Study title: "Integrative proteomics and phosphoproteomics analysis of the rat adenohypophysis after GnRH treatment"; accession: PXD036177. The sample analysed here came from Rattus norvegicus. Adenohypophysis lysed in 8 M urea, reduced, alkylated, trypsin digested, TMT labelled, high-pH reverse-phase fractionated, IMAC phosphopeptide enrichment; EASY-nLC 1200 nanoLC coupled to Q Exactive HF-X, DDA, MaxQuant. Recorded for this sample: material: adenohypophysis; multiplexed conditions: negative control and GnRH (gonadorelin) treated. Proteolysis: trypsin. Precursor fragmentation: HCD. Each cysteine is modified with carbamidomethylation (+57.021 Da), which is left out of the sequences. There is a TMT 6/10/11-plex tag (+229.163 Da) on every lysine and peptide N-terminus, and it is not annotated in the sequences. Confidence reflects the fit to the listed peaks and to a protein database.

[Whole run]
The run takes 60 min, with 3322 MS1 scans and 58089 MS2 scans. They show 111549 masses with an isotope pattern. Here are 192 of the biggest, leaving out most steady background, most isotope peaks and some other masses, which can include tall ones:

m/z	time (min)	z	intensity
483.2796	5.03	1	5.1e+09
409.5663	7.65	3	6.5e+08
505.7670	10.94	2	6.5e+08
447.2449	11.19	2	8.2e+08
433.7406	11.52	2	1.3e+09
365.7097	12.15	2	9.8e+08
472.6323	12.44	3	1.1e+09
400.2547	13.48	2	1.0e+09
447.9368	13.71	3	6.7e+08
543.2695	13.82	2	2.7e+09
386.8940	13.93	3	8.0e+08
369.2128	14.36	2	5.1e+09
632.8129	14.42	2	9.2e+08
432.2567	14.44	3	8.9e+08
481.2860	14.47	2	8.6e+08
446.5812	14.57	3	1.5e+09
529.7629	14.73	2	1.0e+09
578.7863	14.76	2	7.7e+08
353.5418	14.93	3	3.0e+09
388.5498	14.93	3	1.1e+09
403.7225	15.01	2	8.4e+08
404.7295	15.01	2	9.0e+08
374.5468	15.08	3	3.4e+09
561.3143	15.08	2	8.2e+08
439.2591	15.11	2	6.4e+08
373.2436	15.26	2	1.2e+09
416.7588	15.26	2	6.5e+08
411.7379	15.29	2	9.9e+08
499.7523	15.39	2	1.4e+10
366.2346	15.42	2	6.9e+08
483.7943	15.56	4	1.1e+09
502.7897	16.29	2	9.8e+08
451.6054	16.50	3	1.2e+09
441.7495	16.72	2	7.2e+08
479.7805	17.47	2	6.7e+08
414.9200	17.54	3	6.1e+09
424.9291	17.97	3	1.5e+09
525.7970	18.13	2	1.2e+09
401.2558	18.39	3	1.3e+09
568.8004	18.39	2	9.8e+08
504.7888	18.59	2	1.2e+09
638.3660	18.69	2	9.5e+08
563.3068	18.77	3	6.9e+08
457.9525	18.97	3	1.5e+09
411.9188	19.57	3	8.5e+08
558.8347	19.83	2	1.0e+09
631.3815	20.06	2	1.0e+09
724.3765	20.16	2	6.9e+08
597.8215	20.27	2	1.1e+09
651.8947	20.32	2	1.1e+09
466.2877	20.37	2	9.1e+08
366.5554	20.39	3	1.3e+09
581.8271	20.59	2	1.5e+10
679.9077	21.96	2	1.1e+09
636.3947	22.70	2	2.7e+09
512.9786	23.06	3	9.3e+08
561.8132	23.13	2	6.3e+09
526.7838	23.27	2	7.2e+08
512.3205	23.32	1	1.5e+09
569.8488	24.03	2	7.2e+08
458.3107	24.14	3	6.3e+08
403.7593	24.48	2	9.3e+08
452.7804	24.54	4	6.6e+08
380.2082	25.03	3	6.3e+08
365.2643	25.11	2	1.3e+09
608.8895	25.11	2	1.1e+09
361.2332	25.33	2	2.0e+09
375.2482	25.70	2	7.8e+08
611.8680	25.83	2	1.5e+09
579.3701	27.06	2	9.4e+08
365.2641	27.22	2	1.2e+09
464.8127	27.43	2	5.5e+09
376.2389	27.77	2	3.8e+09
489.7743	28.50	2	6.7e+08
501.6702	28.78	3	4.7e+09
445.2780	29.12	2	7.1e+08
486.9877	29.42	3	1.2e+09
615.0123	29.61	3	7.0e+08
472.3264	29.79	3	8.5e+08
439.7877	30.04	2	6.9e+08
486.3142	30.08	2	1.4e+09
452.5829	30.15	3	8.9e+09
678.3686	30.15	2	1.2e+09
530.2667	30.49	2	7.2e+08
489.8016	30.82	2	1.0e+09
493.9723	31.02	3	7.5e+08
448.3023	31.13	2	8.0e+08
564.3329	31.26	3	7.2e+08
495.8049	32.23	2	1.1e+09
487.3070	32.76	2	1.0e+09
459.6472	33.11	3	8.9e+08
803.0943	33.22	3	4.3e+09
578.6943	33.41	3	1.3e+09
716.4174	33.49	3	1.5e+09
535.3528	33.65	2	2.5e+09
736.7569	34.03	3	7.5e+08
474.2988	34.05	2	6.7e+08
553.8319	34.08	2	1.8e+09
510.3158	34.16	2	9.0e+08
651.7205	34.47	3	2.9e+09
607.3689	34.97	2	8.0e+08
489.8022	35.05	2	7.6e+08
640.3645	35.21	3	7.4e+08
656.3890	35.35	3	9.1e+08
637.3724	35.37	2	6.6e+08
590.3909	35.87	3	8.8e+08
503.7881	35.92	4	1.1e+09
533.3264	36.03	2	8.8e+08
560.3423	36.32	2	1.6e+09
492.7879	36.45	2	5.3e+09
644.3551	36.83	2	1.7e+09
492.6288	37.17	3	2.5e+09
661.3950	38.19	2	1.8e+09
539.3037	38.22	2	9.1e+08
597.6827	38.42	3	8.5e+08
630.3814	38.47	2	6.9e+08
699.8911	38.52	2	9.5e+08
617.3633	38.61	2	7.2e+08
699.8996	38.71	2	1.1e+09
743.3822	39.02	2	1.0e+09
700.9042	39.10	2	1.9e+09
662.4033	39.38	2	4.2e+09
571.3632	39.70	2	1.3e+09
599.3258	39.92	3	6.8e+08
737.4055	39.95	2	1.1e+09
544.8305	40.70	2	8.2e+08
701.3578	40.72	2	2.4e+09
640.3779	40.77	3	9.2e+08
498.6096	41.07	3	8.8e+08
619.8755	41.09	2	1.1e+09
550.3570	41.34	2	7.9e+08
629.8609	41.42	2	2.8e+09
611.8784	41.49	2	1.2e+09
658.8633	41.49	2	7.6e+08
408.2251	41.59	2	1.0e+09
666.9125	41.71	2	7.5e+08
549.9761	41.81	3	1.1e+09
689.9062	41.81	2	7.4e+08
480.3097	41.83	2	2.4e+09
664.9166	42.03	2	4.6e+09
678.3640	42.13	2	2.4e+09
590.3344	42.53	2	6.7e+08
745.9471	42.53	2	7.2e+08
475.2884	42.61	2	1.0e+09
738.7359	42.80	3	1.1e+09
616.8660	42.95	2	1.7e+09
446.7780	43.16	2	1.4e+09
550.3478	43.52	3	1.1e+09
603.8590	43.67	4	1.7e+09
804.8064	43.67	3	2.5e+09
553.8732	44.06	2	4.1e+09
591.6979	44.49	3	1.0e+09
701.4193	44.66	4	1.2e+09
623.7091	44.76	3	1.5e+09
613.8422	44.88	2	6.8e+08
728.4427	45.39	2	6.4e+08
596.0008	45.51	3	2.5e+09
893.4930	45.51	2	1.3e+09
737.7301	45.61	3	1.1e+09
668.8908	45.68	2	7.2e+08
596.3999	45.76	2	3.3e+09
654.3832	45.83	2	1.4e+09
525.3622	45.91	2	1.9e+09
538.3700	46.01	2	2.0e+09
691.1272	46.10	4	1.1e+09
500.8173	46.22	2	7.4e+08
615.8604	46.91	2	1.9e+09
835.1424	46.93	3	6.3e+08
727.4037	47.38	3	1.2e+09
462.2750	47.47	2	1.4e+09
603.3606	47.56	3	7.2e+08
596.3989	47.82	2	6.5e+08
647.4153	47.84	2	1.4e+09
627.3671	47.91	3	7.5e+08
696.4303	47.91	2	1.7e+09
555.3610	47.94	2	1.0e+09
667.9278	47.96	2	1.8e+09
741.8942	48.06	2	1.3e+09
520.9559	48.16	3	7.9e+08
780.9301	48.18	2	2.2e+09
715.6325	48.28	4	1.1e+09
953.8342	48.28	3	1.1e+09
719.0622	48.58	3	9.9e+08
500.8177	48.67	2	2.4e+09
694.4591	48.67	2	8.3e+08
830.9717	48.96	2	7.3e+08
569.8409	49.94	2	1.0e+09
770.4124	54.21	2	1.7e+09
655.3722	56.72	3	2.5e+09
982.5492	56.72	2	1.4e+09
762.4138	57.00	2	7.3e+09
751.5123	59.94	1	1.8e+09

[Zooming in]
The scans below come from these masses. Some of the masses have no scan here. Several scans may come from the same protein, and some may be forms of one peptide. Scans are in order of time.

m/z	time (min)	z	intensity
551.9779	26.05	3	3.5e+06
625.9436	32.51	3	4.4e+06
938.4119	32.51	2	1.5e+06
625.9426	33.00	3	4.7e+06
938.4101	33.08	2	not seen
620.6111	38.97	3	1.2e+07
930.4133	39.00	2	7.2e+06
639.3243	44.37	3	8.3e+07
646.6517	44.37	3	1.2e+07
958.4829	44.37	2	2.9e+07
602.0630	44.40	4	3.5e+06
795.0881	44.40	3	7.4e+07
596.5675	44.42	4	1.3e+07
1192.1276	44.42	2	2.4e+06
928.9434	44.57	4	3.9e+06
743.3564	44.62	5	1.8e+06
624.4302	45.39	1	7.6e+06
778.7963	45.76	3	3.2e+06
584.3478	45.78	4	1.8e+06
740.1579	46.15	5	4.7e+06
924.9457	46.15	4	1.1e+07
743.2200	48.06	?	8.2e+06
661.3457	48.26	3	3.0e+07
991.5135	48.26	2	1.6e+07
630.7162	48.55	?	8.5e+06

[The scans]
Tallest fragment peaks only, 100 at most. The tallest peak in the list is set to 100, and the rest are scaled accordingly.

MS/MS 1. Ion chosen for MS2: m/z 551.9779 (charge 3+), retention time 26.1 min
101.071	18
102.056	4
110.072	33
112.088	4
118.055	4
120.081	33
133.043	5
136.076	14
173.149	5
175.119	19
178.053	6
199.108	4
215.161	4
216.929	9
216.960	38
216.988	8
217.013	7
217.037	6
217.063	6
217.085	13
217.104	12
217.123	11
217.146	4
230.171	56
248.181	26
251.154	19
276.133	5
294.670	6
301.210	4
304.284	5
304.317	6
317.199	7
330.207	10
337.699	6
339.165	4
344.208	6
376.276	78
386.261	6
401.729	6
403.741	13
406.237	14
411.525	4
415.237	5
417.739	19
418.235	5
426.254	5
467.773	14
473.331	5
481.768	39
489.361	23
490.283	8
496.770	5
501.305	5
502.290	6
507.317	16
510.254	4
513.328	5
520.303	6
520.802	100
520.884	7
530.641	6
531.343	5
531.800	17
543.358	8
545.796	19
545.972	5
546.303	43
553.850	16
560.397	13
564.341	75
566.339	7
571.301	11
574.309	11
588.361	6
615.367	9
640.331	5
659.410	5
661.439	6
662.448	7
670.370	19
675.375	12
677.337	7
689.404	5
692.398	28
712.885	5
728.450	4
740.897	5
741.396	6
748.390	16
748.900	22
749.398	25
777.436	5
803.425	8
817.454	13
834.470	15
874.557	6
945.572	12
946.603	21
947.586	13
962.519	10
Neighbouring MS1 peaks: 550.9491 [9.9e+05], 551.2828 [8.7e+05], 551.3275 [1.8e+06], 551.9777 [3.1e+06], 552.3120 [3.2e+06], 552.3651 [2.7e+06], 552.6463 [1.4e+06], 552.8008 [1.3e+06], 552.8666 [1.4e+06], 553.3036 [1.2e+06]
Putative peptide: RN[Deamidated]SVFQQGMK (99%)
Source protein: Sodium/potassium-transporting ATPase subunit alpha-1 (Atp1a1, P06685) (or a close relative)
Explained peaks:
y1: 376.276
y2: 507.317
y3: 564.341
y4: 692.398
b2: 501.305
b2++: 251.154
b3++: 294.670
b4++: 344.208
b5: 834.470
b5++: 417.739
b6++: 481.768
b7++: 545.796
b8++: 574.309
y4-NH3: 675.375
y5-NH3: 803.425
b3-NH3: 571.301
b4-NH3: 670.370
precursor-H2O+++: 545.972
precursor-NH3+++: 546.303
imm(Q): 101.071
imm(R-NH3): 112.088
imm(F): 120.081
intact tag: 230.171

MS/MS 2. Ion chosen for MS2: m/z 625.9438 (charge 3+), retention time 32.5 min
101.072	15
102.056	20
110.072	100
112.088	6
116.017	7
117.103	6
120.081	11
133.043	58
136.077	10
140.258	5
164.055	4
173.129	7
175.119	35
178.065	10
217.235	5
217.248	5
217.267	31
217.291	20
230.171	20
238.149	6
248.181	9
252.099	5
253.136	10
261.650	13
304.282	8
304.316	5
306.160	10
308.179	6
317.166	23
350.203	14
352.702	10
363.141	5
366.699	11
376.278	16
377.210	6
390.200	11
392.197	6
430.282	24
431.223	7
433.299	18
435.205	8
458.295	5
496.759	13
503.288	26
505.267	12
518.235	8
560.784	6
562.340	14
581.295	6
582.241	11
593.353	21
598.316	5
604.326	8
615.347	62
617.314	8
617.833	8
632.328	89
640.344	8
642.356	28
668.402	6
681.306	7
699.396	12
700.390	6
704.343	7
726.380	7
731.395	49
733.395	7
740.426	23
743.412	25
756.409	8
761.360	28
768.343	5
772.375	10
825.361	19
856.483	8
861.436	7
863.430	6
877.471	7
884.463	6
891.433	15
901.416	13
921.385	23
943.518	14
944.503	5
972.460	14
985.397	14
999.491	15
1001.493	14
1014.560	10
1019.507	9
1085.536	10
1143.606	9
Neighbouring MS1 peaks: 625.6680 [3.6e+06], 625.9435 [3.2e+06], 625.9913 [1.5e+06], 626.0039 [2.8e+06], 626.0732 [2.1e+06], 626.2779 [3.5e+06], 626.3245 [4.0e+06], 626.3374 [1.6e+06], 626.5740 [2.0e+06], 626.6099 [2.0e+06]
Putative peptide: CIEVCCGSVM[Oxidation]EMR (98%)
Source protein: Sodium/potassium-transporting ATPase subunit alpha-1 (Atp1a1, P06685)
Explained peaks:
y1: 175.119
y2: 306.160
y3: 435.205
y4: 582.241
y5: 681.306
y6: 768.343
y7: 825.361
y8: 985.397
b1: 390.200
b2: 503.288
b3: 632.328
b4: 731.395
b5: 891.433
y6-CH4SO: 704.343
y7-CH4SO: 761.360
a3: 604.326
a5: 863.430
imm(E): 102.056
imm(R-NH3): 112.088
imm(C(cam)): 133.043
intact tag: 230.171
Another precursor seems to contribute: YTYDEAIHSVAWHHEGK, 4+, precursor 626.07. Ions: y1 376.278, y2 433.299, y3 562.340, y4 699.396, b4 772.375, b5 901.416, b6 972.460, b7 1085.536

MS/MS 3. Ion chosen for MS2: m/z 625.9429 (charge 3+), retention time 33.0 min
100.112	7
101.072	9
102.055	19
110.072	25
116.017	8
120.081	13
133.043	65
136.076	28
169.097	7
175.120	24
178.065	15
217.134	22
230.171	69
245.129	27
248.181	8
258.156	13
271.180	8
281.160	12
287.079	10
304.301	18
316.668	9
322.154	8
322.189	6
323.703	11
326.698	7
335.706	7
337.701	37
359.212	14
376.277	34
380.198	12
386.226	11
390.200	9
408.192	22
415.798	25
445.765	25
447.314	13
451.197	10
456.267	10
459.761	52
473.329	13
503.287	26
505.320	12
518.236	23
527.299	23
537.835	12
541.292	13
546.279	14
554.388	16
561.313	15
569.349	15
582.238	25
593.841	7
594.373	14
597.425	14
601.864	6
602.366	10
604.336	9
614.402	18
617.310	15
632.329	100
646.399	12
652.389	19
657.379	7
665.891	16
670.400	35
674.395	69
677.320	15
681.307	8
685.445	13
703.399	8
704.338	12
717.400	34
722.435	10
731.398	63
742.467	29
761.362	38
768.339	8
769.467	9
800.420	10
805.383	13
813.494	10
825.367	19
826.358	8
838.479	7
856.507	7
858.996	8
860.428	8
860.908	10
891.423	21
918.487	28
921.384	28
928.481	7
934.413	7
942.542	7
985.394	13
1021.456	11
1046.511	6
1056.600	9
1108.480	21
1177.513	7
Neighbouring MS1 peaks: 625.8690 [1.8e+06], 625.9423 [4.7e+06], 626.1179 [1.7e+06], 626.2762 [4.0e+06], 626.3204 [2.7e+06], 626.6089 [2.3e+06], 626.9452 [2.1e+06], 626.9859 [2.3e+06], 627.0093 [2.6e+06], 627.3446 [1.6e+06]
The same precursor as scan 2. A modification may sit on another residue here, which would move the fragments between the two sites. Shared peaks include that scan's b4, b5, y1, y4, y5, y6, y7 and y8.
Putative peptide: CIEVCCGSVMEM[Oxidation]R (99%)
Source protein: Sodium/potassium-transporting ATPase subunit alpha-1 (Atp1a1, P06685)
Explained peaks:
y1: 175.120
y2: 322.154
y3: 451.197
y4: 582.238
y5: 681.307
y6: 768.339
y7: 825.367
y8: 985.394
b1: 390.200
b2: 503.287
b3: 632.329
b4: 731.398
b5: 891.423
b7: 1108.480
y2-CH4SO: 258.156
y4-CH4SO: 518.236
y5-CH4SO: 617.310
y6-CH4SO: 704.338
y7-CH4SO: 761.362
b8-H2O: 1177.513
a3: 604.336
a4: 703.399
imm(E): 102.055
imm(C(cam)): 133.043
intact tag: 230.171
Another precursor seems to contribute: EPITVSSEQMSHFR, 3+, precursor 626.32. Ions: y2 322.189, b2 456.267, y4 546.279, b3 569.349, b4 670.400, y5 677.320, b5 769.467, y6 805.383, y8 1021.456

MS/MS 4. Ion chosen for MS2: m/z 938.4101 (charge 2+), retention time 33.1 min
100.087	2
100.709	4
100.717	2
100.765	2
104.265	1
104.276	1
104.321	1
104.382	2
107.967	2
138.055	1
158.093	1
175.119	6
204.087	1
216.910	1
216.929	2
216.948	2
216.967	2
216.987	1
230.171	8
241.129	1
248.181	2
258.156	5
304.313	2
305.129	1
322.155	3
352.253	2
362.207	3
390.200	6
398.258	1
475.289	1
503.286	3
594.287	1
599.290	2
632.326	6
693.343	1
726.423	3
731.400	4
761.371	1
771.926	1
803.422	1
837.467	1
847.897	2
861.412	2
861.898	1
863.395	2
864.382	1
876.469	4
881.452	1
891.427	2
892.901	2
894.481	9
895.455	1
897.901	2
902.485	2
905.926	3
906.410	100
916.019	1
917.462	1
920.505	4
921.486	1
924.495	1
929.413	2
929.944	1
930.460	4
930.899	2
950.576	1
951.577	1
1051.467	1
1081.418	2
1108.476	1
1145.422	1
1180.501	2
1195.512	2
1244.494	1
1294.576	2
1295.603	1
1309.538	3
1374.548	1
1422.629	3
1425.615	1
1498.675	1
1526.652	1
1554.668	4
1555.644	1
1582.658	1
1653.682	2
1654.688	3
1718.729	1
Same neutral mass as scan 3, at another charge and at about the same time. Recurring here: that scan's b1, b2, b3, b4, b5, b7, y1 and y2.
Putative peptide: CIEVCCGSVMEM[Oxidation]R (99%)
Source protein: Sodium/potassium-transporting ATPase subunit alpha-1 (Atp1a1, P06685)
Explained peaks:
y1: 175.119
y2: 322.155
y9: 1145.422
y10: 1244.494
b1: 390.200
b2: 503.286
b3: 632.326
b4: 731.400
b5: 891.427
b6: 1051.467
b7: 1108.476
b8: 1195.512
b9: 1294.576
b10: 1425.615
b11: 1554.668
y1-NH3: 158.093
y2-CH4SO: 258.156
y2-NH3: 305.129
y9-CH4SO: 1081.418
y11-CH4SO: 1309.538
a1: 362.207
a2: 475.289
precursor-CH4SO++: 906.410
precursor-H2O++: 929.413
intact tag: 230.171

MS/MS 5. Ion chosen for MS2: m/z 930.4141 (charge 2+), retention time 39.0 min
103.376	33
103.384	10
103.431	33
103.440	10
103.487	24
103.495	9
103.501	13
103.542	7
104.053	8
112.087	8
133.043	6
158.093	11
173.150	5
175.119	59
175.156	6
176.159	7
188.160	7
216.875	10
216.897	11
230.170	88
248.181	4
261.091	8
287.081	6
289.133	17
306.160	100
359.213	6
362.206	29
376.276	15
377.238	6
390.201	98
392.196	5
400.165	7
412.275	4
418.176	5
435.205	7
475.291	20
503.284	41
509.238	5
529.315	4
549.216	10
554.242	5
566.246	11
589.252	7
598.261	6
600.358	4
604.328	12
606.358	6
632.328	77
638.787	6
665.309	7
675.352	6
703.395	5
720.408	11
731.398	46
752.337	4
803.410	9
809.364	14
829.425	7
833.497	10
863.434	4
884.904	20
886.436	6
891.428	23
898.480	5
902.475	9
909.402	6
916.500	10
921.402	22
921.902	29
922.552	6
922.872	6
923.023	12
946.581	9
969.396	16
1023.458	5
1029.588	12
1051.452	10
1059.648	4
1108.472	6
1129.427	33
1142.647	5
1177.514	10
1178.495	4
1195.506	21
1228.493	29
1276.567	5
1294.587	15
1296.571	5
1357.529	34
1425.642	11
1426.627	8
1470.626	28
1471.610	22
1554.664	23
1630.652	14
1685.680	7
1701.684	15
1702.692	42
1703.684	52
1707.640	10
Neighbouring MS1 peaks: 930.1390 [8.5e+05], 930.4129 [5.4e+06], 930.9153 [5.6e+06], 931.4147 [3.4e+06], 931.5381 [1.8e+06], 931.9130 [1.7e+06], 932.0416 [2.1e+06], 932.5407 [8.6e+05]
Relative to scan 4, the neutral mass is about 15.99 Da lighter. The peaks in common include scan 4's b5, b6, b7, b8, b9, b10, b11 and y1. Shifted by that mass: that scan's y2 to 306.160, y9 to 1129.427, y10 to 1228.493.
Putative peptide: CIEVCCGSVMEMR (99%)
Source protein: Sodium/potassium-transporting ATPase subunit alpha-1 (Atp1a1, P06685)
Explained peaks:
y1: 175.119
y2: 306.160
y3: 435.205
y4: 566.246
y5: 665.309
y6: 752.337
y7: 809.364
y8: 969.396
y9: 1129.427
y10: 1228.493
y11: 1357.529
y12: 1470.626
b1: 390.201
b2: 503.284
b3: 632.328
b4: 731.398
b5: 891.428
b6: 1051.452
b7: 1108.472
b8: 1195.506
b9: 1294.587
b10: 1425.642
b11: 1554.664
b12: 1685.680
y1-NH3: 158.093
y2-NH3: 289.133
y3-NH3: 418.176
y4-NH3: 549.216
b8-H2O: 1177.514
b9-H2O: 1276.567
a1: 362.206
a2: 475.291
a3: 604.328
a5: 863.434
a6: 1023.458
precursor-H2O++: 921.402
precursor-NH3++: 921.902
int. ME: 261.091
imm(M): 104.053
imm(R-NH3): 112.087
imm(C(cam)): 133.043
intact tag: 230.170

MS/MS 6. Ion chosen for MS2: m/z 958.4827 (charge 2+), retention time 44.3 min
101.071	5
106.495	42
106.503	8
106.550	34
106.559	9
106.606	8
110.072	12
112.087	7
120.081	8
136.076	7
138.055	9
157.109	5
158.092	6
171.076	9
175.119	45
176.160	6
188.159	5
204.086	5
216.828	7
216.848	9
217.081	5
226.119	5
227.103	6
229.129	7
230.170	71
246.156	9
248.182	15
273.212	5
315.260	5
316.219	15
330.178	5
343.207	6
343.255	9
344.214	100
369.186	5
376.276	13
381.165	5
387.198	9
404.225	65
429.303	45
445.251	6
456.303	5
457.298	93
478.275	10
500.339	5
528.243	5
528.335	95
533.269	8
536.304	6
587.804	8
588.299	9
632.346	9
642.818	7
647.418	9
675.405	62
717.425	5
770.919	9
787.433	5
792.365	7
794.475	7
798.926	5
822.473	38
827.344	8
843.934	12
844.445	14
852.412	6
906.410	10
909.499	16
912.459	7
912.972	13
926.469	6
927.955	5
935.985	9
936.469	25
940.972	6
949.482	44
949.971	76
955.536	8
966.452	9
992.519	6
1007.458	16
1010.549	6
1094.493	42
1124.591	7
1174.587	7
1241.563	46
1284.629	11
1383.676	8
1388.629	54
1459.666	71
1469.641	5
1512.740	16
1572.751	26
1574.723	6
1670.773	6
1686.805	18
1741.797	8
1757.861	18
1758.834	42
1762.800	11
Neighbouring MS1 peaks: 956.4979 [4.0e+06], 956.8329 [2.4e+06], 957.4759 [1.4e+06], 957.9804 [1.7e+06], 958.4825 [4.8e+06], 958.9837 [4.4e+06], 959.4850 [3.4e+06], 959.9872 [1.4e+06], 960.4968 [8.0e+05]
Putative peptide: NIAFFSTNCVEGTAR (99%)
Source protein: Sodium/potassium-transporting ATPase subunit alpha-1 (Atp1a1, P06685)
Explained peaks:
y1: 175.119
y2: 246.156
y4: 404.225
y5: 533.269
y7: 792.365
y8: 906.410
y9: 1007.458
y10: 1094.493
y11: 1241.563
y12: 1388.629
y13: 1459.666
y14: 1572.751
b1: 344.214
b2: 457.298
b3: 528.335
b4: 675.405
b5: 822.473
b6: 909.499
b7: 1010.549
b8: 1124.591
b9: 1284.629
b11: 1512.740
y1-H2O: 157.109
y1-NH3: 158.092
y2-NH3: 229.129
y3-NH3: 330.178
y4-NH3: 387.198
a1: 316.219
a2: 429.303
a3: 500.339
a5: 794.475
precursor-H2O++: 949.482
precursor-NH3++: 949.971
imm(R-NH3): 112.087
imm(F): 120.081
intact tag: 230.170

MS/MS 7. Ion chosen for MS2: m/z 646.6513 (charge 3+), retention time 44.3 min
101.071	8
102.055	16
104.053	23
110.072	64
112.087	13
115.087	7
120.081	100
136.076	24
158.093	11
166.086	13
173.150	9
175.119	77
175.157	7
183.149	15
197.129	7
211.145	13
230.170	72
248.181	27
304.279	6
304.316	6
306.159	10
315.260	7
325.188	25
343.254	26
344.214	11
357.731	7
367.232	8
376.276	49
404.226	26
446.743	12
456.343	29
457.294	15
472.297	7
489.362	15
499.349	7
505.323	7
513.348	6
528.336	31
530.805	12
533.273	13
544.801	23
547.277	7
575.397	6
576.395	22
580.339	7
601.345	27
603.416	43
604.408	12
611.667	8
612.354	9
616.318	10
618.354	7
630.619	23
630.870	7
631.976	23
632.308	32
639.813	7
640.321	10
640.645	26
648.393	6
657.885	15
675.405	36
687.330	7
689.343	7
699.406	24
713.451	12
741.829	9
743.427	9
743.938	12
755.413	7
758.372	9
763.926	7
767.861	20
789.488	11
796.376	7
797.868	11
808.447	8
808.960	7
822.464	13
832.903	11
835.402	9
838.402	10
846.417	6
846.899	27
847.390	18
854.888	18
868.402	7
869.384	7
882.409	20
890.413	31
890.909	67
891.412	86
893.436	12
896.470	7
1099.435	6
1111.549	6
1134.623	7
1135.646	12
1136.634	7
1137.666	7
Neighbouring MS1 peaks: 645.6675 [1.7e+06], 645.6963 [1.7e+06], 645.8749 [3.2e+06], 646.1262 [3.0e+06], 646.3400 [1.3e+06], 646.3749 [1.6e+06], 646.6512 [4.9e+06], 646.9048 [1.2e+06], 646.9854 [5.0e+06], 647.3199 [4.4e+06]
Against scan 6, the neutral mass is about 21.98 Da heavier. Shared peaks include scan 6's b1, b2, b3, b4, b5, y1 and y4.
Putative peptide: NIAFFSTNCVEGTAR plus a sodium ion in place of a proton (+21.982 Da), site not determined (90%)
Source protein: Sodium/potassium-transporting ATPase subunit alpha-1 (Atp1a1, P06685)
Explained peaks:
y1: 175.119
y4: 404.226
y14++: 797.868
b1: 344.214
b2: 457.294
b3: 528.336
b4: 675.405
b5: 822.464
y1-NH3: 158.093
y10-NH3: 1099.435
precursor-H2O+++: 640.645
imm(R-NH3): 112.087
imm(F): 120.081
intact tag: 230.170

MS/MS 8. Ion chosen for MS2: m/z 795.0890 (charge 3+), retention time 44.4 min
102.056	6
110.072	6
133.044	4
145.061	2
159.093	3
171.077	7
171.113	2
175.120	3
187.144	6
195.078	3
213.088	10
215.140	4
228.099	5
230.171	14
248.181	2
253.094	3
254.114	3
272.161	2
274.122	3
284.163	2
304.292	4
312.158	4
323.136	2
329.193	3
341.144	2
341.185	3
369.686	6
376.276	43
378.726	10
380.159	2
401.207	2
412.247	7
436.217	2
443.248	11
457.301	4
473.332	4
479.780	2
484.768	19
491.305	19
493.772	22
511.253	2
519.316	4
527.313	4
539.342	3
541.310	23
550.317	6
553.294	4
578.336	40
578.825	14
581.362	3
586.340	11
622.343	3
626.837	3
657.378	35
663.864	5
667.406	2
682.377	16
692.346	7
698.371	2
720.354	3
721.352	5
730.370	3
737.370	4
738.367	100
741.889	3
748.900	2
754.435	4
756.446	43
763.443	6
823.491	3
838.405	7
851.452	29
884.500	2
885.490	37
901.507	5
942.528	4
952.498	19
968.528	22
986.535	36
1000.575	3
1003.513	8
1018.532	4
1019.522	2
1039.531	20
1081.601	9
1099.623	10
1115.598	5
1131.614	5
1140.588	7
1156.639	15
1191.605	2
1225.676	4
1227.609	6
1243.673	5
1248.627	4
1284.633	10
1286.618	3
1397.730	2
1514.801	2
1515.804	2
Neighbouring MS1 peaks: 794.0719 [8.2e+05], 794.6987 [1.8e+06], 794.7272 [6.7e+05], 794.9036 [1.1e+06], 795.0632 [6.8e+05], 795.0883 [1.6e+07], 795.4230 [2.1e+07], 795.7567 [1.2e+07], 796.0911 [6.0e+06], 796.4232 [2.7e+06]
Putative peptide: NLEAVETLGSTSTICSDK (99%)
Source protein: Sodium/potassium-transporting ATPase subunit alpha-1 (Atp1a1, P06685) (or a close relative)
Explained peaks:
y1: 376.276
y2: 491.305
y3: 578.336
y4: 738.367
y4++: 369.686
y5: 851.452
y6: 952.498
y7: 1039.531
y8: 1140.588
y9: 1227.609
y10: 1284.633
b2: 457.301
b3: 586.340
b4: 657.378
b5: 756.446
b6: 885.490
b7: 986.535
b8: 1099.623
b9: 1156.639
b10: 1243.673
y4-H2O: 720.354
b7-H2O: 968.528
b8-H2O: 1081.601
b10-H2O: 1225.676
b13-H2O: 1514.801
int. GS: 145.061
int. AV: 171.113
int. TL-CO: 187.144
int. TL: 215.140
int. TLG: 272.161
int. IC: 274.122
int. AVET: 401.207
int. VETL: 443.248
imm(E): 102.056
imm(C(cam)): 133.044
intact tag: 230.171
b13-H2O 13C: 1515.804

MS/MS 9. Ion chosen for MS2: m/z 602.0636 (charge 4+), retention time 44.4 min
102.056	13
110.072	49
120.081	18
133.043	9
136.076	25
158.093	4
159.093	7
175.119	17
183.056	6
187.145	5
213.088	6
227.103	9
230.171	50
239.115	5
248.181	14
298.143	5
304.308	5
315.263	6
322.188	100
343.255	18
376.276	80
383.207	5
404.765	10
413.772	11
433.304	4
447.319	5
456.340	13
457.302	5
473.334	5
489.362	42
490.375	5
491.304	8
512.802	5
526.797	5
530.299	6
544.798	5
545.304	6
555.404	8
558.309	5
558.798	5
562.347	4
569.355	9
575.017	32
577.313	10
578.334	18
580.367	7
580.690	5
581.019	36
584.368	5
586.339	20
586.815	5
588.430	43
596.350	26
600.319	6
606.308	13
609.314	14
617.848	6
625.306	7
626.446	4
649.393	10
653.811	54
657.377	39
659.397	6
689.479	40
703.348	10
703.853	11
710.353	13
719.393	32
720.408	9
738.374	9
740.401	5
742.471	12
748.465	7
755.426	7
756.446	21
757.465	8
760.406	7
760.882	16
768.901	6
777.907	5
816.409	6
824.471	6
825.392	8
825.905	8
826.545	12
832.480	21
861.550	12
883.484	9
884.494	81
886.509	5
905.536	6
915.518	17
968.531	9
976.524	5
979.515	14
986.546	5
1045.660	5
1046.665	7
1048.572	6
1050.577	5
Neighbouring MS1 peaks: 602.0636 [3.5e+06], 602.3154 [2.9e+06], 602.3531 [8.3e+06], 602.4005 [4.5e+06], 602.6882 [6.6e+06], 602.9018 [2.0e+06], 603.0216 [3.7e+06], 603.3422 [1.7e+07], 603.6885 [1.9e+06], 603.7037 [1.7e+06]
Putative peptide: unassigned

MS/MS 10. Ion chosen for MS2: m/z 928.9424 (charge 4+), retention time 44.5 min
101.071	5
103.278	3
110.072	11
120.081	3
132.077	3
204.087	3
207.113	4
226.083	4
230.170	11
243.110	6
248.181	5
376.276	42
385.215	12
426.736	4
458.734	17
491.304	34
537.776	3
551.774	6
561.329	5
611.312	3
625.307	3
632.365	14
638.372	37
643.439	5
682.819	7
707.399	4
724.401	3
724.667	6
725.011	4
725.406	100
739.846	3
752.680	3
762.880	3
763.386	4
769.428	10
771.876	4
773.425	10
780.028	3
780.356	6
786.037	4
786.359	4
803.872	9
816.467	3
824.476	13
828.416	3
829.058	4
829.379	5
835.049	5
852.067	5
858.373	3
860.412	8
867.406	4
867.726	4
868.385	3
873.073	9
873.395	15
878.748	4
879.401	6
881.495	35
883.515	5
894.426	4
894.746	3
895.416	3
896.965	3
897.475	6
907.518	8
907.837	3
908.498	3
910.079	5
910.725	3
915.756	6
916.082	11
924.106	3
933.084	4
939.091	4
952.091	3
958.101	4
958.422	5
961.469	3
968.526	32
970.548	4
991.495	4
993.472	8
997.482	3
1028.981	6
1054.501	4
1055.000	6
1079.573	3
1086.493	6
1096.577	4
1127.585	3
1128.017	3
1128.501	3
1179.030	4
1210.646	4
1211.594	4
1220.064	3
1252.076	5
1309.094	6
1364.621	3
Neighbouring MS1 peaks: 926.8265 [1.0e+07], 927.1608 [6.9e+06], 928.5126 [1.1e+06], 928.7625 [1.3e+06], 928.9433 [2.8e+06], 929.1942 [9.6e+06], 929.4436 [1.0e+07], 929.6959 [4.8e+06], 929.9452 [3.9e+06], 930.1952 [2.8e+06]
Putative peptide: MTVAHM[Oxidation]WFDNQIHEADTTENQSGVSFDK (99%)
Source protein: Sodium/potassium-transporting ATPase subunit alpha-1 (Atp1a1, P06685)
Explained peaks:
y1: 376.276
y2: 491.304
y3: 638.372
y4: 725.406
y5: 824.476
y6: 881.495
y7: 968.526
y8: 1096.577
y9: 1210.646
y16++: 997.482
y22+++: 933.084
b3: 561.329
b4: 632.365
b5: 769.428
b5++: 385.215
b6++: 458.734
b7++: 551.774
b8++: 625.307
b9: 1364.621
b9++: 682.819
b10++: 739.846
b11++: 803.872
b12++: 860.412
b14++: 993.472
b15++: 1028.981
b16++: 1086.493
b16+++: 724.667
b19++: 1252.076
b19+++: 835.049
b20++: 1309.094
b20+++: 873.073
b21+++: 915.756
y4-H2O: 707.399
y8-NH3: 1079.573
y12-NH3++: 762.880
b17-H2O++: 1128.017
b17-NH3++: 1128.501
b18-NH3++: 1179.030
int. NQ: 243.110
imm(Q): 101.071
imm(H): 110.072
imm(F): 120.081
intact tag: 230.170
y12-NH3++ 13C: 763.386
b21+++ 13C: 916.082

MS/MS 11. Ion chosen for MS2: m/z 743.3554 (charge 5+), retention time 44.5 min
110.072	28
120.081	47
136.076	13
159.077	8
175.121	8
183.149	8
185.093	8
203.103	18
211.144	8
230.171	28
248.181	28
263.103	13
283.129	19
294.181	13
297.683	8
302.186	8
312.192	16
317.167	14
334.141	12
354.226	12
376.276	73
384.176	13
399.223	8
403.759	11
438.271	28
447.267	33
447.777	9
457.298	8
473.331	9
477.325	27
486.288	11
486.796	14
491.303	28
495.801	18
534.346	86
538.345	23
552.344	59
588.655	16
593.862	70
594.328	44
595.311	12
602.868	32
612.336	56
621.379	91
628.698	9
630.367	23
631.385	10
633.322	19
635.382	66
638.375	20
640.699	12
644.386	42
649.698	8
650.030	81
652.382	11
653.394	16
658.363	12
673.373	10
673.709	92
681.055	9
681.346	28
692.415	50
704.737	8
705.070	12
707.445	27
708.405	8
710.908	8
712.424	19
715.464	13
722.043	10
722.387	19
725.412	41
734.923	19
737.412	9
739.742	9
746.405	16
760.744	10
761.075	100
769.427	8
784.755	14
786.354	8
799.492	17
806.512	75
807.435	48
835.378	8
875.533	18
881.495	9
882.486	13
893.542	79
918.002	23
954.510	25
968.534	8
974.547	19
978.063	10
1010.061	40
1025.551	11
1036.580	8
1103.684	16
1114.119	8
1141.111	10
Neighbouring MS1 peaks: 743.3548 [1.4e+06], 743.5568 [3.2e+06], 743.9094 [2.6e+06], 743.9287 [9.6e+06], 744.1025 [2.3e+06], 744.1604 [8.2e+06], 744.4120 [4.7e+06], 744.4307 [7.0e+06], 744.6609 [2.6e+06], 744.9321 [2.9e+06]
Same neutral mass as scan 10, at another charge and at about the same time. Shared peaks include that scan's b5, y1, y2, y3, y4, y6 and y7.
Putative peptide: MTVAHM[Oxidation]WFDNQIHEADTTENQSGVSFDK (75%); M[Oxidation]TVAHMWFDNQIHEADTTENQSGVSFDK (15%)
Positional isomers that this scan does not fully resolve.
Source protein: Sodium/potassium-transporting ATPase subunit alpha-1 (Atp1a1, P06685)
Explained peaks for the leading candidate:
y1: 376.276
y2: 491.303
y3: 638.375
y4: 725.412
y6: 881.495
y7: 968.534
b5: 769.427
y5-NH3: 807.435
precursor-H2O^5: 739.742
imm(H): 110.072
imm(F): 120.081
intact tag: 230.171

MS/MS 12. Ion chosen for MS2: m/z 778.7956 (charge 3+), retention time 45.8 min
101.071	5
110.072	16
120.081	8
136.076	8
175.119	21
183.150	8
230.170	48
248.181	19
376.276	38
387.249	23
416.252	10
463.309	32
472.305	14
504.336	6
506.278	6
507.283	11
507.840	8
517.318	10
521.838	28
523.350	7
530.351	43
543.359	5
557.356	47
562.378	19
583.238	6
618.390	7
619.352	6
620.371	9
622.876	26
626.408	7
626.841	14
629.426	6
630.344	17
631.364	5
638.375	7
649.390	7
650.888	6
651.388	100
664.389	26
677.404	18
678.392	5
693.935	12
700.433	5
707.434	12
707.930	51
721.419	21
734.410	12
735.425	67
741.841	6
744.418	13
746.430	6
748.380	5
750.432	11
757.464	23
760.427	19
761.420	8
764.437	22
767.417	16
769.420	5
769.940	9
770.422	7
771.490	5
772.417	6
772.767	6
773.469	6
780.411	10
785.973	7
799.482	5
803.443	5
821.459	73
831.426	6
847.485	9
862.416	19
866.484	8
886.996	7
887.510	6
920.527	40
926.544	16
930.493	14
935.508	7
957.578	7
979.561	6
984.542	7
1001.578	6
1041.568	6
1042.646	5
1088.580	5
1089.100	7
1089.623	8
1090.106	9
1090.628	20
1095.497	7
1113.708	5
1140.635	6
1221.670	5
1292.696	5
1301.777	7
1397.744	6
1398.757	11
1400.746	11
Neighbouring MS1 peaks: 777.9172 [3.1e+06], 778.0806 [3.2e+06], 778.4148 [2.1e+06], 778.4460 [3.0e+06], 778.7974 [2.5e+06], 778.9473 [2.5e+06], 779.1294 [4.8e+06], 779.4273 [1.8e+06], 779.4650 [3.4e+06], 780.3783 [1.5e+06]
Putative peptide: KADIGVAMGIVGSDVSK (99%)
Source protein: Sodium/potassium-transporting ATPase subunit alpha-1 (Atp1a1, P06685)
Explained peaks:
y1: 376.276
y2: 463.309
y3: 562.378
y4: 677.404
y5: 764.437
y6: 821.459
y7: 920.527
y9: 1090.628
y10: 1221.670
b3++: 387.249
b5++: 472.305
b6++: 521.838
b7: 1113.708
b7++: 557.356
b8++: 622.876
b9: 1301.777
b9++: 651.388
b10++: 707.930
b11++: 757.464
b12++: 785.973
y5-H2O: 746.430
y6-H2O: 803.443
intact tag: 230.170

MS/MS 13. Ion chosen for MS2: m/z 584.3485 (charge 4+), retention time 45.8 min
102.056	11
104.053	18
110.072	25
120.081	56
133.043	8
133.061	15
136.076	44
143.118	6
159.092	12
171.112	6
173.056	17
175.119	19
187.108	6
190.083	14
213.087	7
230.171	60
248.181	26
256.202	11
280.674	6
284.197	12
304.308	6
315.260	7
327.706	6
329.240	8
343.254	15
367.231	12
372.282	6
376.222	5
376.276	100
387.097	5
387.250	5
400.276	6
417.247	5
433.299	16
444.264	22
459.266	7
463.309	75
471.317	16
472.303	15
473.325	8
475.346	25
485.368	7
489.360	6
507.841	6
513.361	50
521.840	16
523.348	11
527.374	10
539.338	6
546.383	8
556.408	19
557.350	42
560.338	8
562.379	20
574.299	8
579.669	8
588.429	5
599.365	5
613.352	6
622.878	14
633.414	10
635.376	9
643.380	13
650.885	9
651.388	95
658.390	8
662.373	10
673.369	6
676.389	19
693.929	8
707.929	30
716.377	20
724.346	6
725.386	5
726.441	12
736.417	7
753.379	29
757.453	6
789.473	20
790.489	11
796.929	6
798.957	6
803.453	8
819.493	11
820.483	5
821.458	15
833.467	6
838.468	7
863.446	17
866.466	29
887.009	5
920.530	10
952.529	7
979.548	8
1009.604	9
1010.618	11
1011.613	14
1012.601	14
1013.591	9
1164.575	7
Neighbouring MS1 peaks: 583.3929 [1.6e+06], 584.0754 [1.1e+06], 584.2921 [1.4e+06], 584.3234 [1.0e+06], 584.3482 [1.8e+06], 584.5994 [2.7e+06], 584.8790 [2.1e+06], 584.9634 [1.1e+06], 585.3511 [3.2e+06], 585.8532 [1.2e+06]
The same neutral mass as scan 12, in a different charge state and at about the same time. Shared peaks include scan 12's b8++, b9++, b10++, y1, y2, y3, y6 and y7.
Putative peptide: KADIGVAMGIVGSDVSK (99%)
Source protein: Sodium/potassium-transporting ATPase subunit alpha-1 (Atp1a1, P06685)
Explained peaks:
y1: 376.276
y2: 463.309
y3: 562.379
y6: 821.458
y7: 920.530
b3++: 387.250
b5++: 472.303
b6++: 521.840
b7++: 557.350
b8++: 622.878
b9++: 651.388
b10++: 707.929
b14++: 887.009
y6-H2O: 803.453
b13-H2O++: 820.483
imm(M): 104.053
intact tag: 230.171

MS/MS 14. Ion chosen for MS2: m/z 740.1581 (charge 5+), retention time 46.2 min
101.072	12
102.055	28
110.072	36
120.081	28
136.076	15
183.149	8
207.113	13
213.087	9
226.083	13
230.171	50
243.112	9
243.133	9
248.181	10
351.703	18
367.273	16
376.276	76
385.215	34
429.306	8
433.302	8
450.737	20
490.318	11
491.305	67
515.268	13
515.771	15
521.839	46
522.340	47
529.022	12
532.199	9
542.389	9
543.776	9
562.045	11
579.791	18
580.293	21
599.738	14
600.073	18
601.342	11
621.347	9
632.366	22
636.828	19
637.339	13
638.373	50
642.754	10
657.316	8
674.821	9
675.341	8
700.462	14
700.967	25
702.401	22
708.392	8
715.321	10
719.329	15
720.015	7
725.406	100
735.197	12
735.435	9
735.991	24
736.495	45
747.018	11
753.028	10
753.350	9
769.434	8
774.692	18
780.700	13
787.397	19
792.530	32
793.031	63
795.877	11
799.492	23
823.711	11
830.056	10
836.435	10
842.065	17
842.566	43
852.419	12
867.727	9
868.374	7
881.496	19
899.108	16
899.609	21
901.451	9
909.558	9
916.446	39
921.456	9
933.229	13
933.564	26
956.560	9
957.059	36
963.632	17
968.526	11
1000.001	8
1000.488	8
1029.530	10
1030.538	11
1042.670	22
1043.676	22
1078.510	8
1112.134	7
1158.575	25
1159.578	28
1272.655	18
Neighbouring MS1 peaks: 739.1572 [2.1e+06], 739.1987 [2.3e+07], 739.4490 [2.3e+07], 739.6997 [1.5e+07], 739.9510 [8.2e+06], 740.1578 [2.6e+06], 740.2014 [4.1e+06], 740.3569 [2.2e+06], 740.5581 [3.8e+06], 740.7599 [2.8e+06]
Compared with scan 10, the neutral mass is about 15.99 Da lighter. Shared peaks include scan 10's b5, b5++, y1, y2, y3, y4, y6 and y7. Moved by the same mass, divided by the ion's charge: scan 10's b6++ to 450.737, b7++ to 543.776, b9++ to 674.821, b11++ to 795.877, b12++ to 852.419.
Putative peptide: MTVAHMWFDNQIHEADTTENQSGVSFDK (99%)
Source protein: Sodium/potassium-transporting ATPase subunit alpha-1 (Atp1a1, P06685)
Explained peaks:
y1: 376.276
y2: 491.305
y3: 638.373
y4: 725.406
y6: 881.496
y7: 968.526
b4: 632.366
b5: 769.434
b5++: 385.215
b6++: 450.737
b7++: 543.776
b9++: 674.821
b11++: 795.877
b12++: 852.419
b14+++: 657.316
b16++: 1078.510
b16+++: 719.329
b17+++: 753.028
b20+++: 867.727
y3-NH3: 621.347
imm(Q): 101.072
imm(E): 102.055
imm(H): 110.072
imm(F): 120.081
intact tag: 230.171

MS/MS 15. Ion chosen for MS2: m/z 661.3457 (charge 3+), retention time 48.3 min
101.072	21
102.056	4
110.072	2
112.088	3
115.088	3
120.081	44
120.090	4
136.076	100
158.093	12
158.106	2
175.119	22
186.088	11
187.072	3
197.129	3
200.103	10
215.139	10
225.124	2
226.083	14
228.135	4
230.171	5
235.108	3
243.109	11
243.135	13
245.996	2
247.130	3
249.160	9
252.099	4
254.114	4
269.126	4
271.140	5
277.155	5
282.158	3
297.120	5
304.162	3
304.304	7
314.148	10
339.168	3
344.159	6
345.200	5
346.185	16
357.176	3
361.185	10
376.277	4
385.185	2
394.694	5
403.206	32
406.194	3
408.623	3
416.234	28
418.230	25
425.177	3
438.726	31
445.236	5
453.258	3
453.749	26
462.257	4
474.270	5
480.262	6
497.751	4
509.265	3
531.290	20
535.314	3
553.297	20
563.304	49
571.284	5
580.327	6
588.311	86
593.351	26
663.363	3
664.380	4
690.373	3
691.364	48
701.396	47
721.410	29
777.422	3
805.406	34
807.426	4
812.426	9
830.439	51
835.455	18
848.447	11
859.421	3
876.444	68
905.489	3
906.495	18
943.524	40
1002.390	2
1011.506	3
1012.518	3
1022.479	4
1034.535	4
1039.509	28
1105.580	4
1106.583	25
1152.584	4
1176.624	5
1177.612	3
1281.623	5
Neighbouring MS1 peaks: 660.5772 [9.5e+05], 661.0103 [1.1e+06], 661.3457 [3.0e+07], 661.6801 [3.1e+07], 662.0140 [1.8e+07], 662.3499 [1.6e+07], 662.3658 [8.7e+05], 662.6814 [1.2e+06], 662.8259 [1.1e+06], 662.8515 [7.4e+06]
Putative peptide: DAFQNAYLELGGLGER (99%)
Source protein: Sodium/potassium-transporting ATPase subunit alpha-1 (Atp1a1, P06685)
Explained peaks:
y1: 175.119
y2: 304.162
y3: 361.185
y4: 474.270
y5: 531.290
y6: 588.311
y7: 701.396
y8: 830.439
y9: 943.524
y10: 1106.583
b1: 345.200
b2: 416.234
b3: 563.304
b4: 691.364
b5: 805.406
b6: 876.444
b7: 1039.509
b8: 1152.584
b9: 1281.623
y1-NH3: 158.093
y3-NH3: 344.159
y6-NH3: 571.284
y8-H2O: 812.426
b6-NH3: 859.421
b7-NH3: 1022.479
a3: 535.314
a6: 848.447
a7: 1011.506
int. NA: 186.088
int. GE: 187.072
int. LE-CO: 215.139
int. LE-H2O: 225.124
int. LGG: 228.135
int. AY: 235.108
int. QN: 243.109
int. LE: 243.135
int. YL-CO: 249.160
int. YL: 277.155
int. QNA: 314.148
int. ELGG: 357.176
imm(Q): 101.072
imm(E): 102.056
imm(R-NH3): 112.088
imm(F): 120.081
imm(Y): 136.076
intact tag: 230.171
a7 13C: 1012.518

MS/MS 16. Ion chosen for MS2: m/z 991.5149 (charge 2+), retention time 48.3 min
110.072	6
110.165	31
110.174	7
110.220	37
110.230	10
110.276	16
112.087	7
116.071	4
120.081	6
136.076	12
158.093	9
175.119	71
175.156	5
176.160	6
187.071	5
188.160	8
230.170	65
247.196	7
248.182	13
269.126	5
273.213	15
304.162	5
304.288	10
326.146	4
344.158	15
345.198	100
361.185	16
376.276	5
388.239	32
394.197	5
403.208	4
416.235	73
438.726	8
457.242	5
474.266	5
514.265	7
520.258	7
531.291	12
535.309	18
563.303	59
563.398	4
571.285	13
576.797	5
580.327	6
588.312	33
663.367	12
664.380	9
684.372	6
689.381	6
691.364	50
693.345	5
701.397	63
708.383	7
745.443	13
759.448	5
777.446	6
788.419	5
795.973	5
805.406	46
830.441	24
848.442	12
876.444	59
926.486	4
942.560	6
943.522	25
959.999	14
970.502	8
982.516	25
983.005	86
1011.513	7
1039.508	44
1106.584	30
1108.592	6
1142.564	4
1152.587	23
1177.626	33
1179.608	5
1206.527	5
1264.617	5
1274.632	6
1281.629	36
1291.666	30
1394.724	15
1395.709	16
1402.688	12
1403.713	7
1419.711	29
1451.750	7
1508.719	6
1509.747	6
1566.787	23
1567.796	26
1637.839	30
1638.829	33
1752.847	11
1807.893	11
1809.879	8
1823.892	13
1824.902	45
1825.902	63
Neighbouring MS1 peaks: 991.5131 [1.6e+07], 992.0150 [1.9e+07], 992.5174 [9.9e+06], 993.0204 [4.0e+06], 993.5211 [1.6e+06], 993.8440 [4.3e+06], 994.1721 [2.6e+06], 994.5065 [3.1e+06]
The same neutral mass as scan 15, in a different charge state and at about the same time. Recurring here: scan 15's y3, y4, y5, y6, y7, y8, y9 and y10.
Putative peptide: DAFQNAYLELGGLGER (99%)
Source protein: Sodium/potassium-transporting ATPase subunit alpha-1 (Atp1a1, P06685)
Explained peaks:
y1: 175.119
y2: 304.162
y3: 361.185
y4: 474.266
y5: 531.291
y6: 588.312
y7: 701.397
y8: 830.441
y9: 943.522
y10: 1106.584
y11: 1177.626
y12: 1291.666
y13: 1419.711
y14: 1566.787
y15: 1637.839
b1: 345.198
b2: 416.235
b3: 563.303
b4: 691.364
b5: 805.406
b6: 876.444
b7: 1039.508
b8: 1152.587
b9: 1281.629
b10: 1394.724
b11: 1451.750
b15: 1807.893
y1-NH3: 158.093
y3-NH3: 344.158
y4-NH3: 457.242
y5-NH3: 514.265
y6-NH3: 571.285
y7-NH3: 684.372
y9-NH3: 926.486
y12-NH3: 1274.632
y13-NH3: 1402.688
b9-NH3: 1264.617
a2: 388.239
a3: 535.309
a4: 663.367
a6: 848.442
a7: 1011.513
precursor-H2O++: 982.516
precursor-NH3++: 983.005
int. GE: 187.071
imm(R-NH3): 112.087
imm(F): 120.081
imm(Y): 136.076
intact tag: 230.170
y14 13C: 1567.796
y15 13C: 1638.829

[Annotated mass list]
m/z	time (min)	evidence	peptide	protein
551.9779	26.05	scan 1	RN[Deamidated]SVFQQGMK	Atp1a1 (or a close relative)
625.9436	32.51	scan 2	CIEVCCGSVM[Oxidation]EMR	Atp1a1
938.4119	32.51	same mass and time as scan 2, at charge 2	CIEVCCGSVM[Oxidation]EMR	Atp1a1
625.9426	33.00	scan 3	CIEVCCGSVMEM[Oxidation]R	Atp1a1
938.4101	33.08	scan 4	CIEVCCGSVMEM[Oxidation]R	Atp1a1
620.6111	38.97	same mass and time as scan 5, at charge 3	CIEVCCGSVMEMR	Atp1a1
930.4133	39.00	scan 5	CIEVCCGSVMEMR	Atp1a1
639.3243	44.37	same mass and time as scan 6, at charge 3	NIAFFSTNCVEGTAR	Atp1a1
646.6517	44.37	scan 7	NIAFFSTNCVEGTAR plus a sodium ion in place of a proton (+21.982 Da), site not determined	Atp1a1
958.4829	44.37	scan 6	NIAFFSTNCVEGTAR	Atp1a1
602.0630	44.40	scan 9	not assigned	-
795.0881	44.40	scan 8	NLEAVETLGSTSTICSDK	Atp1a1 (or a close relative)
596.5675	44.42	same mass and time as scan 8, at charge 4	NLEAVETLGSTSTICSDK	Atp1a1 (or a close relative)
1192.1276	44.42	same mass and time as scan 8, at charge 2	NLEAVETLGSTSTICSDK	Atp1a1 (or a close relative)
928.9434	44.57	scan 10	MTVAHM[Oxidation]WFDNQIHEADTTENQSGVSFDK	Atp1a1
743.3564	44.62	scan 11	MTVAHM[Oxidation]WFDNQIHEADTTENQSGVSFDK (site uncertain)	Atp1a1
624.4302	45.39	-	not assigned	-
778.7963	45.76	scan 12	KADIGVAMGIVGSDVSK	Atp1a1
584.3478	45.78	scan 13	KADIGVAMGIVGSDVSK	Atp1a1
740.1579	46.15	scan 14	MTVAHMWFDNQIHEADTTENQSGVSFDK	Atp1a1
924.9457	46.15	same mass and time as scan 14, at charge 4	MTVAHMWFDNQIHEADTTENQSGVSFDK	Atp1a1
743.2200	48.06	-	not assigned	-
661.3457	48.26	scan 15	DAFQNAYLELGGLGER	Atp1a1
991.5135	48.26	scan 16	DAFQNAYLELGGLGER	Atp1a1
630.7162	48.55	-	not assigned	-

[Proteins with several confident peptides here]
- Scans 1, 2, 3, 4, 5, 6, 7, 8, 10, 11, 12, 13, 14, 15 and 16: 7 peptides of Sodium/potassium-transporting ATPase subunit alpha-1 (Atp1a1, P06685). These scans cover residues 241-255, 360-377, 386-413, 459-471, 536-551, 727-743 and 941-950 of its 1023 residues. 2 of the peptides could also come from a close relative.